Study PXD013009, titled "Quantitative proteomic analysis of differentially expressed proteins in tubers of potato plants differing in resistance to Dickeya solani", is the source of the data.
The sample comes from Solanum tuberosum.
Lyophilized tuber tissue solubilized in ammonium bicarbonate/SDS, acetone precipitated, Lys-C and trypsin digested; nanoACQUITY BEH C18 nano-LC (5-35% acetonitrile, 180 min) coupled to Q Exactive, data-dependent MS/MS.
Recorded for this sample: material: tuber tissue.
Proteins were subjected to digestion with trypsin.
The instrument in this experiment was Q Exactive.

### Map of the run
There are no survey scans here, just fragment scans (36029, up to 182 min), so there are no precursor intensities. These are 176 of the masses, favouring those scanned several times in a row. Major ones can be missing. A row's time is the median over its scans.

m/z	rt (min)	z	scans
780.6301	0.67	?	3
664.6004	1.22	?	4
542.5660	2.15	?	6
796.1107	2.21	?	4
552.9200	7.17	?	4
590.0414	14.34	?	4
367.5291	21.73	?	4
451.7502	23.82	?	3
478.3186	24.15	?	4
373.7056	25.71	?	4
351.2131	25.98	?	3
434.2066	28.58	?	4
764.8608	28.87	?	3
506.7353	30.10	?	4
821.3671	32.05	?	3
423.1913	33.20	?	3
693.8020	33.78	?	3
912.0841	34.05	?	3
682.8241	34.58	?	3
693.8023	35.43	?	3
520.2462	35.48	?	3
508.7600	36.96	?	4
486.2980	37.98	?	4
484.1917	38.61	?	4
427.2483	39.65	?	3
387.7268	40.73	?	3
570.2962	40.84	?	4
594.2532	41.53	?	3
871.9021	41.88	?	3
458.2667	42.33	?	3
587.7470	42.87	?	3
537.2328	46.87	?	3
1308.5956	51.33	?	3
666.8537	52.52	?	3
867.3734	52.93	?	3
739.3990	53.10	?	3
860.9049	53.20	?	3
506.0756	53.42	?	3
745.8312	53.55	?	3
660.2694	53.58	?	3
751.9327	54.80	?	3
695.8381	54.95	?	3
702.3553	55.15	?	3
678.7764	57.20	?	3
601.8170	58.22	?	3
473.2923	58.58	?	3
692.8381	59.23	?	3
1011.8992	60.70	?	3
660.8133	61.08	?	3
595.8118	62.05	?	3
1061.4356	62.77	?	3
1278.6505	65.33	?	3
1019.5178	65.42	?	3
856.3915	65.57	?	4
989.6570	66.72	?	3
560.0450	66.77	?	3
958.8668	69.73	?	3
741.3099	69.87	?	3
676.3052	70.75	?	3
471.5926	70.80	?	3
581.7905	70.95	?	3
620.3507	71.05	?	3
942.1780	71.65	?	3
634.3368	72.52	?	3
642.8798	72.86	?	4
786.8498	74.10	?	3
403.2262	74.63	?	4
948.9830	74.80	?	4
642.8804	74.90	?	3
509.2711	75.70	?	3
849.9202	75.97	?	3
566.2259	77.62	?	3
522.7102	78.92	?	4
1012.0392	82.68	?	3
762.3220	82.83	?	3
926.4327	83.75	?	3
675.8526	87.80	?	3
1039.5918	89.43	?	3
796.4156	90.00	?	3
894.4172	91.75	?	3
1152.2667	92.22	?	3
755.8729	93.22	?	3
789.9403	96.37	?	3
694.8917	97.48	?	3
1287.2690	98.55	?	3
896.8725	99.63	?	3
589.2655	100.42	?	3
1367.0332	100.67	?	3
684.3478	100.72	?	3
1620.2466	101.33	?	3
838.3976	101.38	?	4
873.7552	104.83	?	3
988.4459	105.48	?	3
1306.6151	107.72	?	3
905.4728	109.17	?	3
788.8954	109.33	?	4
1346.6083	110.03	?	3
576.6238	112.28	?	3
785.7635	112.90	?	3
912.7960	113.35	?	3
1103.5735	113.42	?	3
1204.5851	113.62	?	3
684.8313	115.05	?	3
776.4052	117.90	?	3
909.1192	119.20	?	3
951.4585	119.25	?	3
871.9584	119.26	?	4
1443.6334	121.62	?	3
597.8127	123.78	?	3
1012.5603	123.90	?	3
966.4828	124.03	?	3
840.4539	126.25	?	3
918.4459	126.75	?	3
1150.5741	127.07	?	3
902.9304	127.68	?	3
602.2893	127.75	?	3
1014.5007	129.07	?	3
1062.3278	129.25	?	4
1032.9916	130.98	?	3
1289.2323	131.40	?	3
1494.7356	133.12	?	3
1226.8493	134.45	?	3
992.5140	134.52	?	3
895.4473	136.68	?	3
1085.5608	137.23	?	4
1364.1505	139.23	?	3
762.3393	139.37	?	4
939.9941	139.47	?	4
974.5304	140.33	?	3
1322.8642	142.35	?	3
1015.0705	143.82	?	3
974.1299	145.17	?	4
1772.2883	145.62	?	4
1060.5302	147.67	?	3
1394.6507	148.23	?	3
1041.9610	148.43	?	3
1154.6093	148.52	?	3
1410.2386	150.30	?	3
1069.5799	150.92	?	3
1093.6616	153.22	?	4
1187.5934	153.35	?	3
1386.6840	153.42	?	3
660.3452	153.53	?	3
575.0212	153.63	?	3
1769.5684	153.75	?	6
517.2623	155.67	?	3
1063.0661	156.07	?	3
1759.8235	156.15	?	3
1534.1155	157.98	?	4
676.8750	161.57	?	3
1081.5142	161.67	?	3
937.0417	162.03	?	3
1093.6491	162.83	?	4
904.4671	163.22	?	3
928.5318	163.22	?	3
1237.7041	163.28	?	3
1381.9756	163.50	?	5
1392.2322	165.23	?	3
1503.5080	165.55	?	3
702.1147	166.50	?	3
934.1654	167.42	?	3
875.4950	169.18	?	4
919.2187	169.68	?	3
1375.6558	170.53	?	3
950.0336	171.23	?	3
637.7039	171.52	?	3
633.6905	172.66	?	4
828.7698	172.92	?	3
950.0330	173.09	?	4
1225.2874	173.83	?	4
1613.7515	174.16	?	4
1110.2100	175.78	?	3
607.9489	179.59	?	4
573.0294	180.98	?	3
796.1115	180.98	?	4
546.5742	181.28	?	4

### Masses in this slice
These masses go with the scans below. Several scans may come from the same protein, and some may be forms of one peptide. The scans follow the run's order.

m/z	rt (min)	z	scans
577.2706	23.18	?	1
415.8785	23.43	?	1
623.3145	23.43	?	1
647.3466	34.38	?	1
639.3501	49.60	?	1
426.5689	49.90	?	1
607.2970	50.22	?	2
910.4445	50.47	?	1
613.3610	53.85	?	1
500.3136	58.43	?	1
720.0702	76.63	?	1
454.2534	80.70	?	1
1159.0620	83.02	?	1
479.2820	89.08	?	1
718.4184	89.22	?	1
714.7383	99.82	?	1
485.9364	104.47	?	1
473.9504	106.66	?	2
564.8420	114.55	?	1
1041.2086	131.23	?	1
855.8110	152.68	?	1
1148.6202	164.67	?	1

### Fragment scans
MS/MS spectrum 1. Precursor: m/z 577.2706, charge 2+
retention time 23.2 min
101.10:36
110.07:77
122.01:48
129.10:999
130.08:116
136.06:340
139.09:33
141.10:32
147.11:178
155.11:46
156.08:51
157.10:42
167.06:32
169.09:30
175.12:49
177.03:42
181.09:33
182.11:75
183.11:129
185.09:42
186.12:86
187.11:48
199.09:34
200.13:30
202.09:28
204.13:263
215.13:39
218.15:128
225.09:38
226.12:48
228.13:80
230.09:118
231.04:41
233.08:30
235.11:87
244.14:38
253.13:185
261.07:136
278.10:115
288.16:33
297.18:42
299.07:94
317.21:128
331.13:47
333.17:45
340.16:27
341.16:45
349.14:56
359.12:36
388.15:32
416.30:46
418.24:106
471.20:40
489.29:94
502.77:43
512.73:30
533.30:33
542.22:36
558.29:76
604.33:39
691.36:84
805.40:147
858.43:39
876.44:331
Candidates, best first:
1. C[+45.9877]KANSDATLGK: 99%
From: Fructose-bisphosphate aldolase (LOC102577667, Q2PYX3)
Assigned peaks: 147.11 -> y1 | 204.13 -> y2 | 604.33 -> y6 | 691.36 -> y7 | 805.40 -> y8 | 876.44 -> y9 | 502.77 -> y10++ | 278.10 -> b2 | 349.14 -> b3 | 129.10 -> y1-H2O | 858.43 -> y9-H2O | 261.07 -> b2-NH3 | 331.13 -> b3-H2O | 122.01 -> a1 | 388.15 -> int(ANSD)

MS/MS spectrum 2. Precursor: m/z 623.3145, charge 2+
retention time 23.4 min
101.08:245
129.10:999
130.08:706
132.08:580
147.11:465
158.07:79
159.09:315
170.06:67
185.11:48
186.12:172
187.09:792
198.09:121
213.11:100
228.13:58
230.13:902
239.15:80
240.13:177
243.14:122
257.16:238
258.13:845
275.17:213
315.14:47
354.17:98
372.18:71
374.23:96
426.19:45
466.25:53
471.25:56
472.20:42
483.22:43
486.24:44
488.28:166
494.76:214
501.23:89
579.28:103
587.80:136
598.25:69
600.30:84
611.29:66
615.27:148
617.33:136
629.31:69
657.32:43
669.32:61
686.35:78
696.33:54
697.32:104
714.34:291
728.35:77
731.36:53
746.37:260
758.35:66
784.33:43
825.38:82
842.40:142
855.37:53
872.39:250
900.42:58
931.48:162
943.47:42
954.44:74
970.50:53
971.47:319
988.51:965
Candidates, best first:
1. AWGGKEENVQK: 99%
From: Fructose-bisphosphate aldolase (LOC102577667, Q2PYX3)
Assigned peaks: 147.11 -> y1 | 275.17 -> y2 | 374.23 -> y3 | 488.28 -> y4 | 617.33 -> y5 | 746.37 -> y6 | 931.48 -> y8 | 466.25 -> y8++ | 988.51 -> y9 | 494.76 -> y9++ | 587.80 -> y10++ | 315.14 -> b3 | 629.31 -> b6 | 758.35 -> b7 | 872.39 -> b8 | 971.47 -> b9 | 129.10 -> y1-H2O | 257.16 -> y2-H2O | 600.30 -> y5-NH3 | 728.35 -> y6-H2O | 970.50 -> y9-H2O | 486.24 -> y9-NH3++ | 579.28 -> y10-NH3++ | 611.29 -> b6-H2O | 855.37 -> b8-NH3 | 954.44 -> b9-NH3 | 230.13 -> a2 | 943.47 -> a9 | 243.14 -> int(GGK) | 501.23 -> int(KEEN) | 159.09 -> immonium W

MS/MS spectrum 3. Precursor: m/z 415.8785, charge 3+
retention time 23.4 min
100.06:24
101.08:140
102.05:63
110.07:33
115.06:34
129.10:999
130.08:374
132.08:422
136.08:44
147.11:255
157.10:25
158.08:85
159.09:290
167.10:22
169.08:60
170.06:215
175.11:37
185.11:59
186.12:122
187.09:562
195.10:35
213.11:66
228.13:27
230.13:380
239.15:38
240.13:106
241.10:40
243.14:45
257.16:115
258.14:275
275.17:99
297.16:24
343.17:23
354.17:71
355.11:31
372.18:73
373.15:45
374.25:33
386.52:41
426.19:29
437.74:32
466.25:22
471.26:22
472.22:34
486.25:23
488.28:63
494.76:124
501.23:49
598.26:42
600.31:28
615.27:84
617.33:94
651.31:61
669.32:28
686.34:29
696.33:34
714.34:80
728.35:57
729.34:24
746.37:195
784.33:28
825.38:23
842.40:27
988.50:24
Same neutral mass as scan 2, in a different charge state and at about the same time. Shared peaks include that scan's y1, y2, y4, y5, y6, y8++, y9 and y9++.
Candidates, best first:
1. AWGGKEENVQK: 98%
From: Fructose-bisphosphate aldolase (LOC102577667, Q2PYX3)
Assigned peaks: 147.11 -> y1 | 275.17 -> y2 | 488.28 -> y4 | 617.33 -> y5 | 746.37 -> y6 | 437.74 -> y7++ | 466.25 -> y8++ | 988.50 -> y9 | 494.76 -> y9++ | 129.10 -> y1-H2O | 257.16 -> y2-H2O | 471.26 -> y4-NH3 | 600.31 -> y5-NH3 | 728.35 -> y6-H2O | 729.34 -> y6-NH3 | 486.25 -> y9-NH3++ | 230.13 -> a2 | 501.23 -> int(KEEN) | 102.05 -> immonium E | 159.09 -> immonium W

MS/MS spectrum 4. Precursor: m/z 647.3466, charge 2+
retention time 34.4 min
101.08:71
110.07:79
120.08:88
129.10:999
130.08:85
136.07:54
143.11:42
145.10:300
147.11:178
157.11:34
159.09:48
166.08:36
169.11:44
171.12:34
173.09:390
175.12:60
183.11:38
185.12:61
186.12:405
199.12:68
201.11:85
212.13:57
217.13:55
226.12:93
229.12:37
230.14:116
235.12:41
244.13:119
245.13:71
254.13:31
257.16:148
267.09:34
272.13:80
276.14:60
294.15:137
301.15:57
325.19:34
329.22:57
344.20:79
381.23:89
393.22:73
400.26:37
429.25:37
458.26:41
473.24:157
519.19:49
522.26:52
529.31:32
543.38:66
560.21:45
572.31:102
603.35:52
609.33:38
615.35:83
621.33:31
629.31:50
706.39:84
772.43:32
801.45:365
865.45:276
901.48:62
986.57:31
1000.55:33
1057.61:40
Candidates, best first:
1. TAAGKPFVEVM[+15.9949]K: 99%
From: Fructose-bisphosphate aldolase (LOC102577667, Q2PYX3)
Assigned peaks: 294.15 -> y2 | 393.22 -> y3 | 522.26 -> y4 | 621.33 -> y5 | 865.45 -> y7 | 173.09 -> b2 | 244.13 -> b3 | 301.15 -> b4 | 429.25 -> b5 | 772.43 -> b8 | 901.48 -> b9 | 1000.55 -> b10 | 129.10 -> y1-H2O | 276.14 -> y2-H2O | 329.22 -> y3-CH4SO | 801.45 -> y7-CH4SO | 986.57 -> y9-CH4SO | 1057.61 -> y10-CH4SO | 226.12 -> b3-H2O | 145.10 -> a2 | 615.35 -> prec-CH4SO++ | 257.16 -> int(AGK) | 344.20 -> int(PFV) | 473.24 -> int(PFVE) | 572.31 -> int(PFVEV) | 120.08 -> immonium F

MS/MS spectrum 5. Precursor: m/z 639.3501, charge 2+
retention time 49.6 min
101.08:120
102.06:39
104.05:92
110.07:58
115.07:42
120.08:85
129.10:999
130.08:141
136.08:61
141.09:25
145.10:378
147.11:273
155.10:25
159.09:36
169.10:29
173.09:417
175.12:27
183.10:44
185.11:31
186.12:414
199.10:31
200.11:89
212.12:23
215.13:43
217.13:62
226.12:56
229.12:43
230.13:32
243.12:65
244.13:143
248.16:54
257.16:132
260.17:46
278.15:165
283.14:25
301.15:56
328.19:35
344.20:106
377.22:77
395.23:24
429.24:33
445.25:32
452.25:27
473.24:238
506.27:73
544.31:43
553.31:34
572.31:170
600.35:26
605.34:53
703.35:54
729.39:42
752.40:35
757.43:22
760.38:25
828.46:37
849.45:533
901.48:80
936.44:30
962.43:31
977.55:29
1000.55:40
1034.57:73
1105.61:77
Compared with scan 4, the neutral mass is about 15.99 Da lighter. Shared peaks include scan 4's b2, b3, b4, b5, b9 and b10. Moved by the same mass: scan 4's y2 to 278.15, y3 to 377.22, y4 to 506.27, y5 to 605.34, y7 to 849.45.
Candidates, best first:
1. TAAGKPFVEVMK: 99%
From: Fructose-bisphosphate aldolase (LOC102577667, Q2PYX3)
Assigned peaks: 147.11 -> y1 | 278.15 -> y2 | 377.22 -> y3 | 506.27 -> y4 | 605.34 -> y5 | 752.40 -> y6 | 849.45 -> y7 | 977.55 -> y8 | 1034.57 -> y9 | 1105.61 -> y10 | 553.31 -> y10++ | 173.09 -> b2 | 244.13 -> b3 | 301.15 -> b4 | 429.24 -> b5 | 901.48 -> b9 | 1000.55 -> b10 | 129.10 -> y1-H2O | 226.12 -> b3-H2O | 283.14 -> b4-H2O | 145.10 -> a2 | 186.12 -> int(GK) | 257.16 -> int(AGK) | 328.19 -> int(VEV) | 344.20 -> int(PFV) | 473.24 -> int(PFVE) | 572.31 -> int(PFVEV) | 703.35 -> int(PFVEVM) | 104.05 -> immonium M | 120.08 -> immonium F

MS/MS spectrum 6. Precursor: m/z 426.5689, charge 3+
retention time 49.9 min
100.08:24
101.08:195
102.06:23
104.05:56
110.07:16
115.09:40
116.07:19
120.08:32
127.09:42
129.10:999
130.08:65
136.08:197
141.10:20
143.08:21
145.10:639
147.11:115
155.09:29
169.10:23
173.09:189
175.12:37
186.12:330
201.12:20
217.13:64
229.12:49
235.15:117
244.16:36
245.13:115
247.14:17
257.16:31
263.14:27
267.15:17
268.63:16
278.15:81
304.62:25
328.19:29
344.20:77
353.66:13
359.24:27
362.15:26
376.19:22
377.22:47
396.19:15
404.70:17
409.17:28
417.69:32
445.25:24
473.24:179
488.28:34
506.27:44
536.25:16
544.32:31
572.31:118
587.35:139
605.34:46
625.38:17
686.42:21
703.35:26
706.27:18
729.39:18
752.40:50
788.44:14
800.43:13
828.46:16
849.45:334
Same neutral mass as scan 5, at another charge and at about the same time. Recurring here: that scan's b2, y1, y2, y3, y4, y5, y6 and y7.
Candidates, best first:
1. TAAGKPFVEVMK: 99%
From: Fructose-bisphosphate aldolase (LOC102577667, Q2PYX3)
Assigned peaks: 147.11 -> y1 | 278.15 -> y2 | 377.22 -> y3 | 506.27 -> y4 | 605.34 -> y5 | 752.40 -> y6 | 849.45 -> y7 | 173.09 -> b2 | 129.10 -> y1-H2O | 145.10 -> a2 | 257.16 -> int(AGK) | 328.19 -> int(VEV) | 344.20 -> int(PFV) | 376.19 -> int(FVE) | 473.24 -> int(PFVE) | 572.31 -> int(PFVEV) | 703.35 -> int(PFVEVM) | 104.05 -> immonium M | 120.08 -> immonium F

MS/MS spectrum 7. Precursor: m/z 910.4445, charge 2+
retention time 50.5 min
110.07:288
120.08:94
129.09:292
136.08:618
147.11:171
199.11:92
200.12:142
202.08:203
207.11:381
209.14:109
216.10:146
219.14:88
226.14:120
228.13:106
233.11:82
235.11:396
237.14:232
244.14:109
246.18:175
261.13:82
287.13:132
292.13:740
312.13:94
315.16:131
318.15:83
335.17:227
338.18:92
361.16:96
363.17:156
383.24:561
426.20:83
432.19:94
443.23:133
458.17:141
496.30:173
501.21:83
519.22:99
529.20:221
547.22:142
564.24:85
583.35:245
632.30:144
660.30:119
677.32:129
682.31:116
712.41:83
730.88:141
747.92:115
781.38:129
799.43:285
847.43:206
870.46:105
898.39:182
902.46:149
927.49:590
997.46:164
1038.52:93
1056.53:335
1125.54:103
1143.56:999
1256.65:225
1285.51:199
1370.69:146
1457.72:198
Candidates, best first:
1. YAGASNLSEGASESLHVK: 99%
From: Fructose-bisphosphate aldolase (LOC102577667, Q2PYX3)
Assigned peaks: 147.11 -> y1 | 246.18 -> y2 | 383.24 -> y3 | 583.35 -> y5 | 712.41 -> y6 | 799.43 -> y7 | 870.46 -> y8 | 927.49 -> y9 | 1056.53 -> y10 | 1143.56 -> y11 | 1256.65 -> y12 | 1370.69 -> y13 | 1457.72 -> y14 | 235.11 -> b2 | 292.13 -> b3 | 363.17 -> b4 | 564.24 -> b6 | 677.32 -> b7 | 1038.52 -> y10-H2O | 1125.54 -> y11-H2O | 432.19 -> b5-H2O | 547.22 -> b6-NH3 | 660.30 -> b7-NH3 | 207.11 -> a2 | 335.17 -> a4 | 202.08 -> int(SN) | 209.14 -> int(HV-CO) | 216.10 -> int(GAS) | 228.13 -> int(NL) | 237.14 -> int(HV) | 315.16 -> int(SNL) | 110.07 -> immonium H | 136.08 -> immonium Y

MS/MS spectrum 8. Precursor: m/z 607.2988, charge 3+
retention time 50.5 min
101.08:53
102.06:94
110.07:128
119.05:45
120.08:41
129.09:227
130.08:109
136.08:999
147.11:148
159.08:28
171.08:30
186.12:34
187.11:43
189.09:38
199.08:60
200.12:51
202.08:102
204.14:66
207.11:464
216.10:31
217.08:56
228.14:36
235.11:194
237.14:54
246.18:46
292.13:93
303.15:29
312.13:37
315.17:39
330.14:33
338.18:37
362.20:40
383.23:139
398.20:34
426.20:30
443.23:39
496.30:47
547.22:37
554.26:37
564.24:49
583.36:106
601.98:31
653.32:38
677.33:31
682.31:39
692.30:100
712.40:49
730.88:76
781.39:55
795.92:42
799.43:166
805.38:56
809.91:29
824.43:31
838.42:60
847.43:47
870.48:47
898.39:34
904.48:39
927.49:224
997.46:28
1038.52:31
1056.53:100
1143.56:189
Same neutral mass as scan 7, in a different charge state and at about the same time. Shared peaks include that scan's y3, y5, y6, y7, y8, y9, y10 and y11.
Candidates, best first:
1. YAGASNLSEGASESLHVK: 99%
From: Fructose-bisphosphate aldolase (LOC102577667, Q2PYX3)
Assigned peaks: 246.18 -> y2 | 383.23 -> y3 | 583.36 -> y5 | 712.40 -> y6 | 799.43 -> y7 | 870.48 -> y8 | 927.49 -> y9 | 1056.53 -> y10 | 1143.56 -> y11 | 235.11 -> b2 | 292.13 -> b3 | 564.24 -> b6 | 677.33 -> b7 | 1038.52 -> y10-H2O | 547.22 -> b6-NH3 | 207.11 -> a2 | 159.08 -> int(AS) | 189.09 -> int(SE-CO) | 202.08 -> int(SN) | 216.10 -> int(GAS) | 217.08 -> int(SE) | 228.14 -> int(NL) | 237.14 -> int(HV) | 315.17 -> int(SNL) | 330.14 -> int(GASN) | 102.06 -> immonium E | 110.07 -> immonium H | 136.08 -> immonium Y

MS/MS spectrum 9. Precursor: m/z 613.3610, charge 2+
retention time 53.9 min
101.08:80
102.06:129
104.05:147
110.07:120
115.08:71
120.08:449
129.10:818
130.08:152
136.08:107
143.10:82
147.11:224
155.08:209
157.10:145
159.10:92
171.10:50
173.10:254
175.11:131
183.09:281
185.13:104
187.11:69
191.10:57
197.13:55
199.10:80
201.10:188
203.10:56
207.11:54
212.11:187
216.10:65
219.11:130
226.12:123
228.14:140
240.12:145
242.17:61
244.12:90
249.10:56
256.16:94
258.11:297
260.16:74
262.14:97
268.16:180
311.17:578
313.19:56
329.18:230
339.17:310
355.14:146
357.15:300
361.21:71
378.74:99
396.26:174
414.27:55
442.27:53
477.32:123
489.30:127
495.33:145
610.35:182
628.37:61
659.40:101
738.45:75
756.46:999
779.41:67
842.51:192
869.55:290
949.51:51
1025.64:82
Candidates, best first:
1. EAGVLPGIKVDK: 99%
From: Fructose-bisphosphate aldolase (LOC102577667, Q2PYX3)
Assigned peaks: 262.14 -> y2 | 361.21 -> y3 | 489.30 -> y4 | 659.40 -> y6 | 756.46 -> y7 | 378.74 -> y7++ | 869.55 -> y8 | 1025.64 -> y10 | 258.11 -> b3 | 129.10 -> y1-H2O | 738.45 -> y7-H2O | 339.17 -> b4-H2O | 268.16 -> int(LPG) | 396.26 -> int(PGIK) | 495.33 -> int(PGIKV) | 610.35 -> int(PGIKVD)

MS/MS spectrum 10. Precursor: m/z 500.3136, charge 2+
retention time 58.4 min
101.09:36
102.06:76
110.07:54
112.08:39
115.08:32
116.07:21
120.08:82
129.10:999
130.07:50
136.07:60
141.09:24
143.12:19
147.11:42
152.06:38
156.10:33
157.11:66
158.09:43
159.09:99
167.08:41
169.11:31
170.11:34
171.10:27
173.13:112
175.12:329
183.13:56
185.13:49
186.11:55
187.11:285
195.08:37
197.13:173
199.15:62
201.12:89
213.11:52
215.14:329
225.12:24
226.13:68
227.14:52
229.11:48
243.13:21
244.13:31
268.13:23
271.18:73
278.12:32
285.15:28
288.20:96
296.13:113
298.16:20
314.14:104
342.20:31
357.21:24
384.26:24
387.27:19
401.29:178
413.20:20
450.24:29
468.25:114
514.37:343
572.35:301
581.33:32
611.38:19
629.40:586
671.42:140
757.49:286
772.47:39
Candidates, best first:
1. EIKDILIR: 99%
From: 40S ribosomal protein S16 (KY290_003940, A0ABQ7WUB2)
Assigned peaks: 175.12 -> y1 | 288.20 -> y2 | 401.29 -> y3 | 514.37 -> y4 | 629.40 -> y5 | 757.49 -> y6 | 243.13 -> b2 | 157.11 -> y1-H2O | 158.09 -> y1-NH3 | 271.18 -> y2-NH3 | 384.26 -> y3-NH3 | 225.12 -> b2-H2O | 468.25 -> b4-H2O | 581.33 -> b5-H2O | 215.14 -> a2 | 342.20 -> int(DIL) | 357.21 -> int(IKD)

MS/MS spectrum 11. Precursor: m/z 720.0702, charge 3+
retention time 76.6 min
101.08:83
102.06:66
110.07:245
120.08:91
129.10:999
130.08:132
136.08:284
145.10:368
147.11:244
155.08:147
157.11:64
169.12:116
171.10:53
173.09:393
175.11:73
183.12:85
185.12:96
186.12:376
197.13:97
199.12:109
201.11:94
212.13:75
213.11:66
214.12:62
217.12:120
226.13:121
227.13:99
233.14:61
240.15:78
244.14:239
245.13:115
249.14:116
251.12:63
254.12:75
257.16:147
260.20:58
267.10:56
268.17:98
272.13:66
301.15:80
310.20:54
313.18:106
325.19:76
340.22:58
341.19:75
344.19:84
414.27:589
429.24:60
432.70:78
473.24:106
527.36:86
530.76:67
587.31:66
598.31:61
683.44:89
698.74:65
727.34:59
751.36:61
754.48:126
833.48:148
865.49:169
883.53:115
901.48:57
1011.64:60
Relative to scan 4, this peptide measures about 864.51 Da heavier. Recurring here: that scan's b2, b4, b5 and b9.
Candidates, best first:
1. TAAGKPFVEVM[+15.9949]KEAGVLPGIK: 99%
From: Fructose-bisphosphate aldolase (LOC102577667, Q2PYX3)
Assigned peaks: 147.11 -> y1 | 260.20 -> y2 | 414.27 -> y4 | 527.36 -> y5 | 683.44 -> y7 | 754.48 -> y8 | 883.53 -> y9 | 1011.64 -> y10 | 865.49 -> y16++ | 173.09 -> b2 | 301.15 -> b4 | 429.24 -> b5 | 901.48 -> b9 | 129.10 -> y1-H2O | 833.48 -> y16-CH4SO++ | 155.08 -> b2-H2O | 145.10 -> a2 | 698.74 -> prec-CH4SO+++ | 257.16 -> int(AGK) | 268.17 -> int(LPG) | 473.24 -> int(PFVE) | 102.06 -> immonium E | 120.08 -> immonium F

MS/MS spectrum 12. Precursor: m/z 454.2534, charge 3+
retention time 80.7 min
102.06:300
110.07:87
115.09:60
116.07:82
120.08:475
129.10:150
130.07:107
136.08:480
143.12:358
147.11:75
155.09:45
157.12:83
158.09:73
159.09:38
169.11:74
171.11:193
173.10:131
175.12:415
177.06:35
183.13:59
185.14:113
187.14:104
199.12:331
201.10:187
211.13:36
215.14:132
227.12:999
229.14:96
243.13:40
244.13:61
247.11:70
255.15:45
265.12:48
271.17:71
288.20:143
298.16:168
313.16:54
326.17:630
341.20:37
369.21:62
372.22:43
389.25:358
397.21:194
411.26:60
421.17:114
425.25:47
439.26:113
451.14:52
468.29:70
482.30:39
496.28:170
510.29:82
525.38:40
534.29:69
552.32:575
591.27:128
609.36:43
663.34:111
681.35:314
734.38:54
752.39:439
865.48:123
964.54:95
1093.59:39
Candidates, best first:
1. VAPEVIAEYTIR: 99%
From: Fructose-bisphosphate aldolase (LOC102577667, Q2PYX3)
Assigned peaks: 175.12 -> y1 | 288.20 -> y2 | 389.25 -> y3 | 552.32 -> y4 | 681.35 -> y5 | 752.39 -> y6 | 865.48 -> y7 | 964.54 -> y8 | 1093.59 -> y9 | 171.11 -> b2 | 397.21 -> b4 | 496.28 -> b5 | 609.36 -> b6 | 158.09 -> y1-NH3 | 271.17 -> y2-NH3 | 372.22 -> y3-NH3 | 663.34 -> y5-H2O | 734.38 -> y6-H2O | 143.12 -> a2 | 369.21 -> a4 | 215.14 -> int(TI) | 247.11 -> int(YT-H2O) | 265.12 -> int(YT) | 326.17 -> int(PEV) | 439.26 -> int(PEVI) | 510.29 -> int(PEVIA) | 102.06 -> immonium E | 136.08 -> immonium Y

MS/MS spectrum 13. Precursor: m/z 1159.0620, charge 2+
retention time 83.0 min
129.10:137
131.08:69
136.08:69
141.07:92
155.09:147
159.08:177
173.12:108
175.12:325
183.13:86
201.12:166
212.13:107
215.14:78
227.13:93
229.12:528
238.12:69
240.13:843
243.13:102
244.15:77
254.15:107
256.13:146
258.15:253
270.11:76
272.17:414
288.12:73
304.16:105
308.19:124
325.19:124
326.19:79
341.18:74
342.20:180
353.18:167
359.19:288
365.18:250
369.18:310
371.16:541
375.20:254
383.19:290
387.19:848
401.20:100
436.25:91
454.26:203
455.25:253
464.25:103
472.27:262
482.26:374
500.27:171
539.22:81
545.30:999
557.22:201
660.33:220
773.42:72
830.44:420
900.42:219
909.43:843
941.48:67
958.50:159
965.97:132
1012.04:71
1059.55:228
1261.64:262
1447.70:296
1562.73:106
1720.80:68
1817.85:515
Candidates, best first:
1. GTVELPGTDGETTTQGLDGLAER: 99%
From: Fructose-bisphosphate aldolase (LOC102577667, Q2PYX3)
Assigned peaks: 175.12 -> y1 | 304.16 -> y2 | 375.20 -> y3 | 545.30 -> y5 | 660.33 -> y6 | 773.42 -> y7 | 830.44 -> y8 | 958.50 -> y9 | 1059.55 -> y10 | 1261.64 -> y12 | 1447.70 -> y14 | 1562.73 -> y15 | 1720.80 -> y17 | 1817.85 -> y18 | 909.43 -> y18++ | 965.97 -> y19++ | 258.15 -> b3 | 387.19 -> b4 | 500.27 -> b5 | 941.48 -> y9-NH3 | 900.42 -> y18-H2O++ | 141.07 -> b2-H2O | 240.13 -> b3-H2O | 369.18 -> b4-H2O | 482.26 -> b5-H2O | 131.08 -> a2 | 359.19 -> a4 | 229.12 -> int(VE) | 238.12 -> int(PGT-H2O) | 256.13 -> int(PGT) | 288.12 -> int(GET) | 557.22 -> int(PGTDGE)

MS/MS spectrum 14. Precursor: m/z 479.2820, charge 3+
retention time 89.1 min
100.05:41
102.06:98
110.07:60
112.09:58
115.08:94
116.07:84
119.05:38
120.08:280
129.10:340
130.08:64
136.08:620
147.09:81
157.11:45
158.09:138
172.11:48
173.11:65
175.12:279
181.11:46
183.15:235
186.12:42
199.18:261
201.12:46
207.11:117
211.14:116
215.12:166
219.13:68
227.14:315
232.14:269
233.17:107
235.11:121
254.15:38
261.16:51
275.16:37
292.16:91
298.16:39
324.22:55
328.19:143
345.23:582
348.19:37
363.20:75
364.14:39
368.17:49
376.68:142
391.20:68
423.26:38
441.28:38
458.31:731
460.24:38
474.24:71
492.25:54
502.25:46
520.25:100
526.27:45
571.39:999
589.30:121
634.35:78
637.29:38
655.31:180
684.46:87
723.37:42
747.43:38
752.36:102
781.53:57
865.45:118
Candidates, best first:
1. YKAYEPILLLGR: 98%
From: a variant or close relative of 40S ribosomal protein S16 (KY290_003940, A0ABQ7WUB2)
Assigned peaks: 175.12 -> y1 | 232.14 -> y2 | 345.23 -> y3 | 173.11 -> y3++ | 458.31 -> y4 | 571.39 -> y5 | 781.53 -> y7 | 292.16 -> b2 | 526.27 -> b4 | 655.31 -> b5 | 752.36 -> b6 | 376.68 -> b6++ | 865.45 -> b7 | 157.11 -> y1-H2O | 158.09 -> y1-NH3 | 215.12 -> y2-NH3 | 328.19 -> y3-NH3 | 441.28 -> y4-NH3 | 637.29 -> b5-H2O | 368.17 -> b6-NH3++ | 183.15 -> int(PI-CO) | 207.11 -> int(AY-CO) | 211.14 -> int(PI) | 235.11 -> int(AY) | 492.25 -> int(KAYE) | 102.06 -> immonium E | 112.09 -> immonium R-NH3 | 136.08 -> immonium Y

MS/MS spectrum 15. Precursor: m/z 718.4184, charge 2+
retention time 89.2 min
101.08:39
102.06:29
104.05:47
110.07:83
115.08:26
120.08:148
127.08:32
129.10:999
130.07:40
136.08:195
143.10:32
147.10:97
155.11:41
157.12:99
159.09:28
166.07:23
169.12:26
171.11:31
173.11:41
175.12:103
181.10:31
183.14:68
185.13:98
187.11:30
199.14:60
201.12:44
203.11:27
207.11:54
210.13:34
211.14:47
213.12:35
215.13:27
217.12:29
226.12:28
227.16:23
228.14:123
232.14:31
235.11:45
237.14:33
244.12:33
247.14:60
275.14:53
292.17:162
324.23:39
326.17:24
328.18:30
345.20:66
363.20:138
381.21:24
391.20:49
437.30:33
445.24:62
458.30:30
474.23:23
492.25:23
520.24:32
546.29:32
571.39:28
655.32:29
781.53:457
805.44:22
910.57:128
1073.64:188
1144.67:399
Same neutral mass as scan 14, in a different charge state and at about the same time. Recurring here: that scan's b2, y1, y2, y5 and y7.
Candidates, best first:
1. YKAYEPILLLGR: 99%
From: a variant or close relative of 40S ribosomal protein S16 (KY290_003940, A0ABQ7WUB2)
Assigned peaks: 175.12 -> y1 | 232.14 -> y2 | 571.39 -> y5 | 781.53 -> y7 | 910.57 -> y8 | 1073.64 -> y9 | 1144.67 -> y10 | 292.17 -> b2 | 363.20 -> b3 | 275.14 -> b2-NH3 | 324.23 -> int(PIL) | 492.25 -> int(KAYE) | 102.06 -> immonium E | 136.08 -> immonium Y

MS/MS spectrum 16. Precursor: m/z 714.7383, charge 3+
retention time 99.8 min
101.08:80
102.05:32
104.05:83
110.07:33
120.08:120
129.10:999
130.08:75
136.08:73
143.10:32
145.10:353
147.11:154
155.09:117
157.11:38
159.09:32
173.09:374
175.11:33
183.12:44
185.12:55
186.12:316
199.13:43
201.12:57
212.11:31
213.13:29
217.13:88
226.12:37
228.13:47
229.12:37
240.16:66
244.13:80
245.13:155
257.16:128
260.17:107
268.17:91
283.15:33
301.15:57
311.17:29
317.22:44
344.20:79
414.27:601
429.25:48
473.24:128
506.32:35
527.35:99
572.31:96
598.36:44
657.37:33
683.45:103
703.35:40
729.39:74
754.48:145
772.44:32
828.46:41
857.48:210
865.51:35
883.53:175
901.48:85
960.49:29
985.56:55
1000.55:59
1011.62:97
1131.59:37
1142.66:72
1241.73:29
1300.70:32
Relative to scan 11, this peptide measures about 16.00 Da lighter. Recurring here: that scan's b9, y1, y4, y5, y7, y8, y9 and y10. Moved by the same mass, divided by the ion's charge: scan 11's y16++ to 857.48.
Candidates, best first:
1. TAAGKPFVEVMKEAGVLPGIK: 99%
From: Fructose-bisphosphate aldolase (LOC102577667, Q2PYX3)
Assigned peaks: 147.11 -> y1 | 317.22 -> y3 | 414.27 -> y4 | 527.35 -> y5 | 683.45 -> y7 | 754.48 -> y8 | 883.53 -> y9 | 1011.62 -> y10 | 506.32 -> y10++ | 1142.66 -> y11 | 1241.73 -> y12 | 857.48 -> y16++ | 985.56 -> y19++ | 657.37 -> y19+++ | 173.09 -> b2 | 244.13 -> b3 | 301.15 -> b4 | 429.25 -> b5 | 772.44 -> b8 | 901.48 -> b9 | 1000.55 -> b10 | 1131.59 -> b11 | 129.10 -> y1-H2O | 199.13 -> y4-NH3++ | 865.51 -> y9-H2O | 145.10 -> a2 | 186.12 -> int(GK) | 229.12 -> int(VE) | 245.13 -> int(PF) | 257.16 -> int(AGK) | 268.17 -> int(LPG) | 344.20 -> int(PFV) | 473.24 -> int(PFVE) | 572.31 -> int(PFVEV) | 703.35 -> int(PFVEVM) | 102.05 -> immonium E | 104.05 -> immonium M | 120.08 -> immonium F

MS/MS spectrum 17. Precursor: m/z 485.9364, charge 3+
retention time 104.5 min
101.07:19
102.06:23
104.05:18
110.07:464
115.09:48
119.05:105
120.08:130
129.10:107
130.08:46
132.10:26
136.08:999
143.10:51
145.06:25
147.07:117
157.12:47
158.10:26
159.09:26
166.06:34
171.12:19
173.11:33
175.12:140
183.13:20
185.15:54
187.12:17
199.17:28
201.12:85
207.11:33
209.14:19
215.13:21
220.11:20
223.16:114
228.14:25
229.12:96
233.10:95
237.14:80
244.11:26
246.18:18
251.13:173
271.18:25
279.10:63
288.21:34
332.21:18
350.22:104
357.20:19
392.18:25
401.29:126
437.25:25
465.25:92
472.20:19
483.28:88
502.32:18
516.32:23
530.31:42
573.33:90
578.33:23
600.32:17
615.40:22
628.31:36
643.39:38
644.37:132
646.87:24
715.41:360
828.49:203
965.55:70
Candidates, best first:
1. YDLVHIAAGDLLR: 99%
From: adenylate kinase (M1CGT0)
Assigned peaks: 175.12 -> y1 | 288.21 -> y2 | 401.29 -> y3 | 516.32 -> y4 | 573.33 -> y5 | 644.37 -> y6 | 715.41 -> y7 | 828.49 -> y8 | 965.55 -> y9 | 483.28 -> y9++ | 646.87 -> y12++ | 279.10 -> b2 | 392.18 -> b3 | 628.31 -> b5 | 271.18 -> y2-NH3 | 600.32 -> a5 | 209.14 -> int(VH-CO) | 237.14 -> int(VH) | 350.22 -> int(LVH) | 465.25 -> int(DLVH) | 110.07 -> immonium H | 136.08 -> immonium Y

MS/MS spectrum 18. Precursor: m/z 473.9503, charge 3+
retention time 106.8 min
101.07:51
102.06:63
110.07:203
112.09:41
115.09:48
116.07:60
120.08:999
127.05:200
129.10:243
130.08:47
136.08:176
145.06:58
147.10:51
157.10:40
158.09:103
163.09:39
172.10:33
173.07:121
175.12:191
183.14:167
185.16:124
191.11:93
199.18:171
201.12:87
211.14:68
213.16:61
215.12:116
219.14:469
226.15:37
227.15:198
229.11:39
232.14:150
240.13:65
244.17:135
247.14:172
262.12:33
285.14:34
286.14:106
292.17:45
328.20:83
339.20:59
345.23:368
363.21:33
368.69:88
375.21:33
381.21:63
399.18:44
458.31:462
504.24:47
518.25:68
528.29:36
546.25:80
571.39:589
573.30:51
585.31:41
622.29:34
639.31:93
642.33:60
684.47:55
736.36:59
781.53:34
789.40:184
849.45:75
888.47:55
Candidates, best first:
1. YKAFEPILLLGR: 99%
From: 40S ribosomal protein S16 (KY290_003940, A0ABQ7WUB2)
Assigned peaks: 175.12 -> y1 | 232.14 -> y2 | 345.23 -> y3 | 458.31 -> y4 | 571.39 -> y5 | 781.53 -> y7 | 292.17 -> b2 | 363.21 -> b3 | 639.31 -> b5 | 736.36 -> b6 | 368.69 -> b6++ | 849.45 -> b7 | 158.09 -> y1-NH3 | 215.12 -> y2-NH3 | 328.20 -> y3-NH3 | 622.29 -> b5-NH3 | 102.06 -> immonium E | 112.09 -> immonium R-NH3 | 120.08 -> immonium F | 136.08 -> immonium Y

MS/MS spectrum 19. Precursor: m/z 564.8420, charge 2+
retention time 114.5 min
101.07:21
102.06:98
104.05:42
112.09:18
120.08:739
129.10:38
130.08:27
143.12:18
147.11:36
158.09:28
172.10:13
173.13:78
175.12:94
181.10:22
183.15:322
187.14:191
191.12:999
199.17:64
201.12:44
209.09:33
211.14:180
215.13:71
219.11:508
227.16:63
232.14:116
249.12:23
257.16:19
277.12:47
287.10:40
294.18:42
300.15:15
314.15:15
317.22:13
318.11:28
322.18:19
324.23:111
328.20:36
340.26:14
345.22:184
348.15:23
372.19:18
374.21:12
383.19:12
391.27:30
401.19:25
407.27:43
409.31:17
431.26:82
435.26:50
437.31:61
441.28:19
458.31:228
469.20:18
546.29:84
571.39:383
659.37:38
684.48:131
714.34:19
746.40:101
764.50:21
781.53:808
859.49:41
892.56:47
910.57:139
Relative to scan 18, this peptide measures about 291.16 Da lighter. The peaks in common include that scan's y1, y2, y3, y4, y5 and y7. Moved by the same mass: scan 18's b5 to 348.15 (b3 here).
Candidates, best first:
1. AFEPILLLGR: 99%
From: 40S ribosomal protein S16 (KY290_003940, A0ABQ7WUB2)
Assigned peaks: 175.12 -> y1 | 232.14 -> y2 | 345.22 -> y3 | 458.31 -> y4 | 571.39 -> y5 | 684.48 -> y6 | 781.53 -> y7 | 391.27 -> y7++ | 910.57 -> y8 | 219.11 -> b2 | 348.15 -> b3 | 158.09 -> y1-NH3 | 328.20 -> y3-NH3 | 764.50 -> y7-NH3 | 892.56 -> y8-H2O | 191.12 -> a2 | 183.15 -> int(PI-CO) | 211.14 -> int(PI) | 249.12 -> int(FE-CO) | 277.12 -> int(FE) | 324.23 -> int(PIL) | 340.26 -> int(ILL) | 437.31 -> int(PILL) | 102.06 -> immonium E | 112.09 -> immonium R-NH3 | 120.08 -> immonium F

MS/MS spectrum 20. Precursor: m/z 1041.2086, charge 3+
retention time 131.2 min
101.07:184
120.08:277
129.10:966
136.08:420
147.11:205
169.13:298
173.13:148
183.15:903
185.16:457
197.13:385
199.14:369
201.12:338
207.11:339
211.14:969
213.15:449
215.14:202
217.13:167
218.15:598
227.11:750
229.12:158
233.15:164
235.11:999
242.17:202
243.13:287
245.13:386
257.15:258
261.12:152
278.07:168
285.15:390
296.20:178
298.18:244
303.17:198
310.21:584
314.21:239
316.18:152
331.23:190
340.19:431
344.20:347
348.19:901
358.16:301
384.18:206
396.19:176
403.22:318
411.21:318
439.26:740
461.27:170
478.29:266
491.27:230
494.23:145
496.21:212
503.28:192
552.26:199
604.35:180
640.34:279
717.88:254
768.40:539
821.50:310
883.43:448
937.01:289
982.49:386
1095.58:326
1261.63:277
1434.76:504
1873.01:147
Candidates, best first:
1. YAIIC[+45.9877]QQNGLVPIVEPEILVDGAHDIQK: 90%
From: Fructose-bisphosphate aldolase (LOC102577667, Q2PYX3)
Assigned peaks: 503.28 -> y4 | 640.34 -> y5 | 768.40 -> y7 | 883.43 -> y8 | 982.49 -> y9 | 1095.58 -> y10 | 1434.76 -> y13 | 717.88 -> y13++ | 1873.01 -> y17 | 937.01 -> y17++ | 235.11 -> b2 | 348.19 -> b3 | 461.27 -> b4 | 129.10 -> y1-H2O | 310.21 -> int(LVP) | 340.19 -> int(PEI) | 439.26 -> int(PIVE) | 494.23 -> int(HDIQ) | 136.08 -> immonium Y

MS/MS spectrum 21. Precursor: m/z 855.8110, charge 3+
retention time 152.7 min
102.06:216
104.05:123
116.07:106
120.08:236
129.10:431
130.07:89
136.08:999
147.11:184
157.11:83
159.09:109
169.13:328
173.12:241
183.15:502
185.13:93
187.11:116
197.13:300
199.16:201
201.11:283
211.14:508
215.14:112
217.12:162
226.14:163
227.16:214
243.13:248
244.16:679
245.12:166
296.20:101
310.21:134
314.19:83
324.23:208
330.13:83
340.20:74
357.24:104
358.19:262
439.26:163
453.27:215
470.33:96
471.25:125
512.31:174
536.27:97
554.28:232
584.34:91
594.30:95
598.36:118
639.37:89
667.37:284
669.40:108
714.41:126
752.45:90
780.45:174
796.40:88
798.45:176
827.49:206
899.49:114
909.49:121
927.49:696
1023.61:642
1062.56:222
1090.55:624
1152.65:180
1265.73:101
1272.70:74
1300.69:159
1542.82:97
Candidates, best first:
1. IRQSIAEEYPLLEPVLEDLLPK: 99%
From: MCT-1 like PUA RNA binding-domain containing protein (M1CAV0)
Assigned peaks: 357.24 -> y3 | 470.33 -> y4 | 714.41 -> y6 | 827.49 -> y7 | 1023.61 -> y9 | 512.31 -> y9++ | 1152.65 -> y10 | 1265.73 -> y11 | 598.36 -> b5 | 669.40 -> b6 | 798.45 -> b7 | 927.49 -> b8 | 1090.55 -> b9 | 594.30 -> b10++ | 1300.69 -> b11 | 1542.82 -> b13 | 129.10 -> y1-H2O | 227.16 -> y4-NH3++ | 909.49 -> b8-H2O | 899.49 -> a8 | 1062.56 -> a9 | 1272.70 -> a11 | 310.21 -> int(PVL) | 324.23 -> int(PLL) | 330.13 -> int(AEE) | 439.26 -> int(LEPV) | 453.27 -> int(PLLE) | 554.28 -> int(PVLED) | 667.37 -> int(PVLEDL) | 102.06 -> immonium E | 136.08 -> immonium Y

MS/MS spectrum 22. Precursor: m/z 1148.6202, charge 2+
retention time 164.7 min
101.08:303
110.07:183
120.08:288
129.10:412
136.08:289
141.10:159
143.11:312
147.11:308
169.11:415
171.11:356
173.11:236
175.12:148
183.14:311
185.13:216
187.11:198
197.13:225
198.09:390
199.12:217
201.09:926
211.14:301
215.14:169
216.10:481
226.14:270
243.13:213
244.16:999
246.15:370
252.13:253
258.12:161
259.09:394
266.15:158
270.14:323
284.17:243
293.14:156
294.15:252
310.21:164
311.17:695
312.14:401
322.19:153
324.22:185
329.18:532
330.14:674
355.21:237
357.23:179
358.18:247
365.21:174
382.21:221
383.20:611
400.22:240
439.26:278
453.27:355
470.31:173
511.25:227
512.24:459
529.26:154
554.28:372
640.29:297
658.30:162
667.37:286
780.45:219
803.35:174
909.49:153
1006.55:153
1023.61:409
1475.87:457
Compared with scan 21, this peptide measures about 269.19 Da lighter. The peaks in common include that scan's y9. Shifted by that mass: that scan's b5 to 329.18 (b3 here), b6 to 400.22 (b4 here), b7 to 529.26 (b5 here), b8 to 658.30 (b6 here).
Candidates, best first:
1. QSIAEEYPLLEPVLEDLLPK: 90%
From: MCT-1 like PUA RNA binding-domain containing protein (M1CAV0)
Assigned peaks: 244.16 -> y2 | 1023.61 -> y9 | 1475.87 -> y13 | 216.10 -> b2 | 329.18 -> b3 | 400.22 -> b4 | 529.26 -> b5 | 658.30 -> b6 | 198.09 -> b2-H2O | 311.17 -> b3-H2O | 382.21 -> b4-H2O | 383.20 -> b4-NH3 | 511.25 -> b5-H2O | 512.24 -> b5-NH3 | 640.29 -> b6-H2O | 803.35 -> b7-H2O | 310.21 -> int(PVL) | 324.22 -> int(PLL) | 439.26 -> int(LEPV) | 453.27 -> int(PLLE) | 554.28 -> int(PVLED) | 667.37 -> int(PVLEDL) | 136.08 -> immonium Y

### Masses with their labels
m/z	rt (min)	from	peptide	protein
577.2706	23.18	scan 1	C[+45.9877]KANSDATLGK	Fructose-bisphosphate aldolase (Q2PYX3)
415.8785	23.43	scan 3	AWGGKEENVQK	Fructose-bisphosphate aldolase (Q2PYX3)
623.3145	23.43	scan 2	AWGGKEENVQK	Fructose-bisphosphate aldolase (Q2PYX3)
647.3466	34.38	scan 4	TAAGKPFVEVM[+15.9949]K	Fructose-bisphosphate aldolase (Q2PYX3)
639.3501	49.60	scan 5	TAAGKPFVEVMK	Fructose-bisphosphate aldolase (Q2PYX3)
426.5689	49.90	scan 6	TAAGKPFVEVMK	Fructose-bisphosphate aldolase (Q2PYX3)
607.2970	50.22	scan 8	YAGASNLSEGASESLHVK	Fructose-bisphosphate aldolase (Q2PYX3)
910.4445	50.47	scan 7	YAGASNLSEGASESLHVK	Fructose-bisphosphate aldolase (Q2PYX3)
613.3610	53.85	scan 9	EAGVLPGIKVDK	Fructose-bisphosphate aldolase (Q2PYX3)
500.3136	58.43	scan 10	EIKDILIR	40S ribosomal protein S16 (A0ABQ7WUB2)
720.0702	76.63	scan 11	TAAGKPFVEVM[+15.9949]KEAGVLPGIK	Fructose-bisphosphate aldolase (Q2PYX3)
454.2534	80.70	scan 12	VAPEVIAEYTIR	Fructose-bisphosphate aldolase (Q2PYX3)
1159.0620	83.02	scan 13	GTVELPGTDGETTTQGLDGLAER	Fructose-bisphosphate aldolase (Q2PYX3)
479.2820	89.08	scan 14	YKAYEPILLLGR	a variant or close relative of 40S ribosomal protein S16 (A0ABQ7WUB2)
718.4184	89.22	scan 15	YKAYEPILLLGR	a variant or close relative of 40S ribosomal protein S16 (A0ABQ7WUB2)
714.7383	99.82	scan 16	TAAGKPFVEVMKEAGVLPGIK	Fructose-bisphosphate aldolase (Q2PYX3)
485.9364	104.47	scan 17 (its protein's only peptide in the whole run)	YDLVHIAAGDLLR	adenylate kinase (M1CGT0) (rests on one peptide)
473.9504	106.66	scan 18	YKAFEPILLLGR	40S ribosomal protein S16 (A0ABQ7WUB2)
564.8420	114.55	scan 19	AFEPILLLGR	40S ribosomal protein S16 (A0ABQ7WUB2)
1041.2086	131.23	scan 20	YAIIC[+45.9877]QQNGLVPIVEPEILVDGAHDIQK	Fructose-bisphosphate aldolase (Q2PYX3)
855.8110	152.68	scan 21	IRQSIAEEYPLLEPVLEDLLPK	MCT-1 like PUA RNA binding-domain containing protein (M1CAV0)
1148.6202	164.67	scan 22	QSIAEEYPLLEPVLEDLLPK	MCT-1 like PUA RNA binding-domain containing protein (M1CAV0)

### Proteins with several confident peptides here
- Scans 1, 2, 3, 4, 5, 6, 7, 8, 9, 11, 12, 13, 16 and 20: 9 peptides of Fructose-bisphosphate aldolase (LOC102577667, Q2PYX3). These scans cover residues 83-129, 169-196, 238-249, 307-317 and 326-354 of its 358 residues.
- Scans 10, 14, 15, 18 and 19: 4 peptides of 40S ribosomal protein S16 (KY290_003940, A0ABQ7WUB2) or of its close relatives.
- Scans 21 and 22: 2 peptides of MCT-1 like PUA RNA binding-domain containing protein (M1CAV0). These scans cover residues 107-128 of its 264 residues.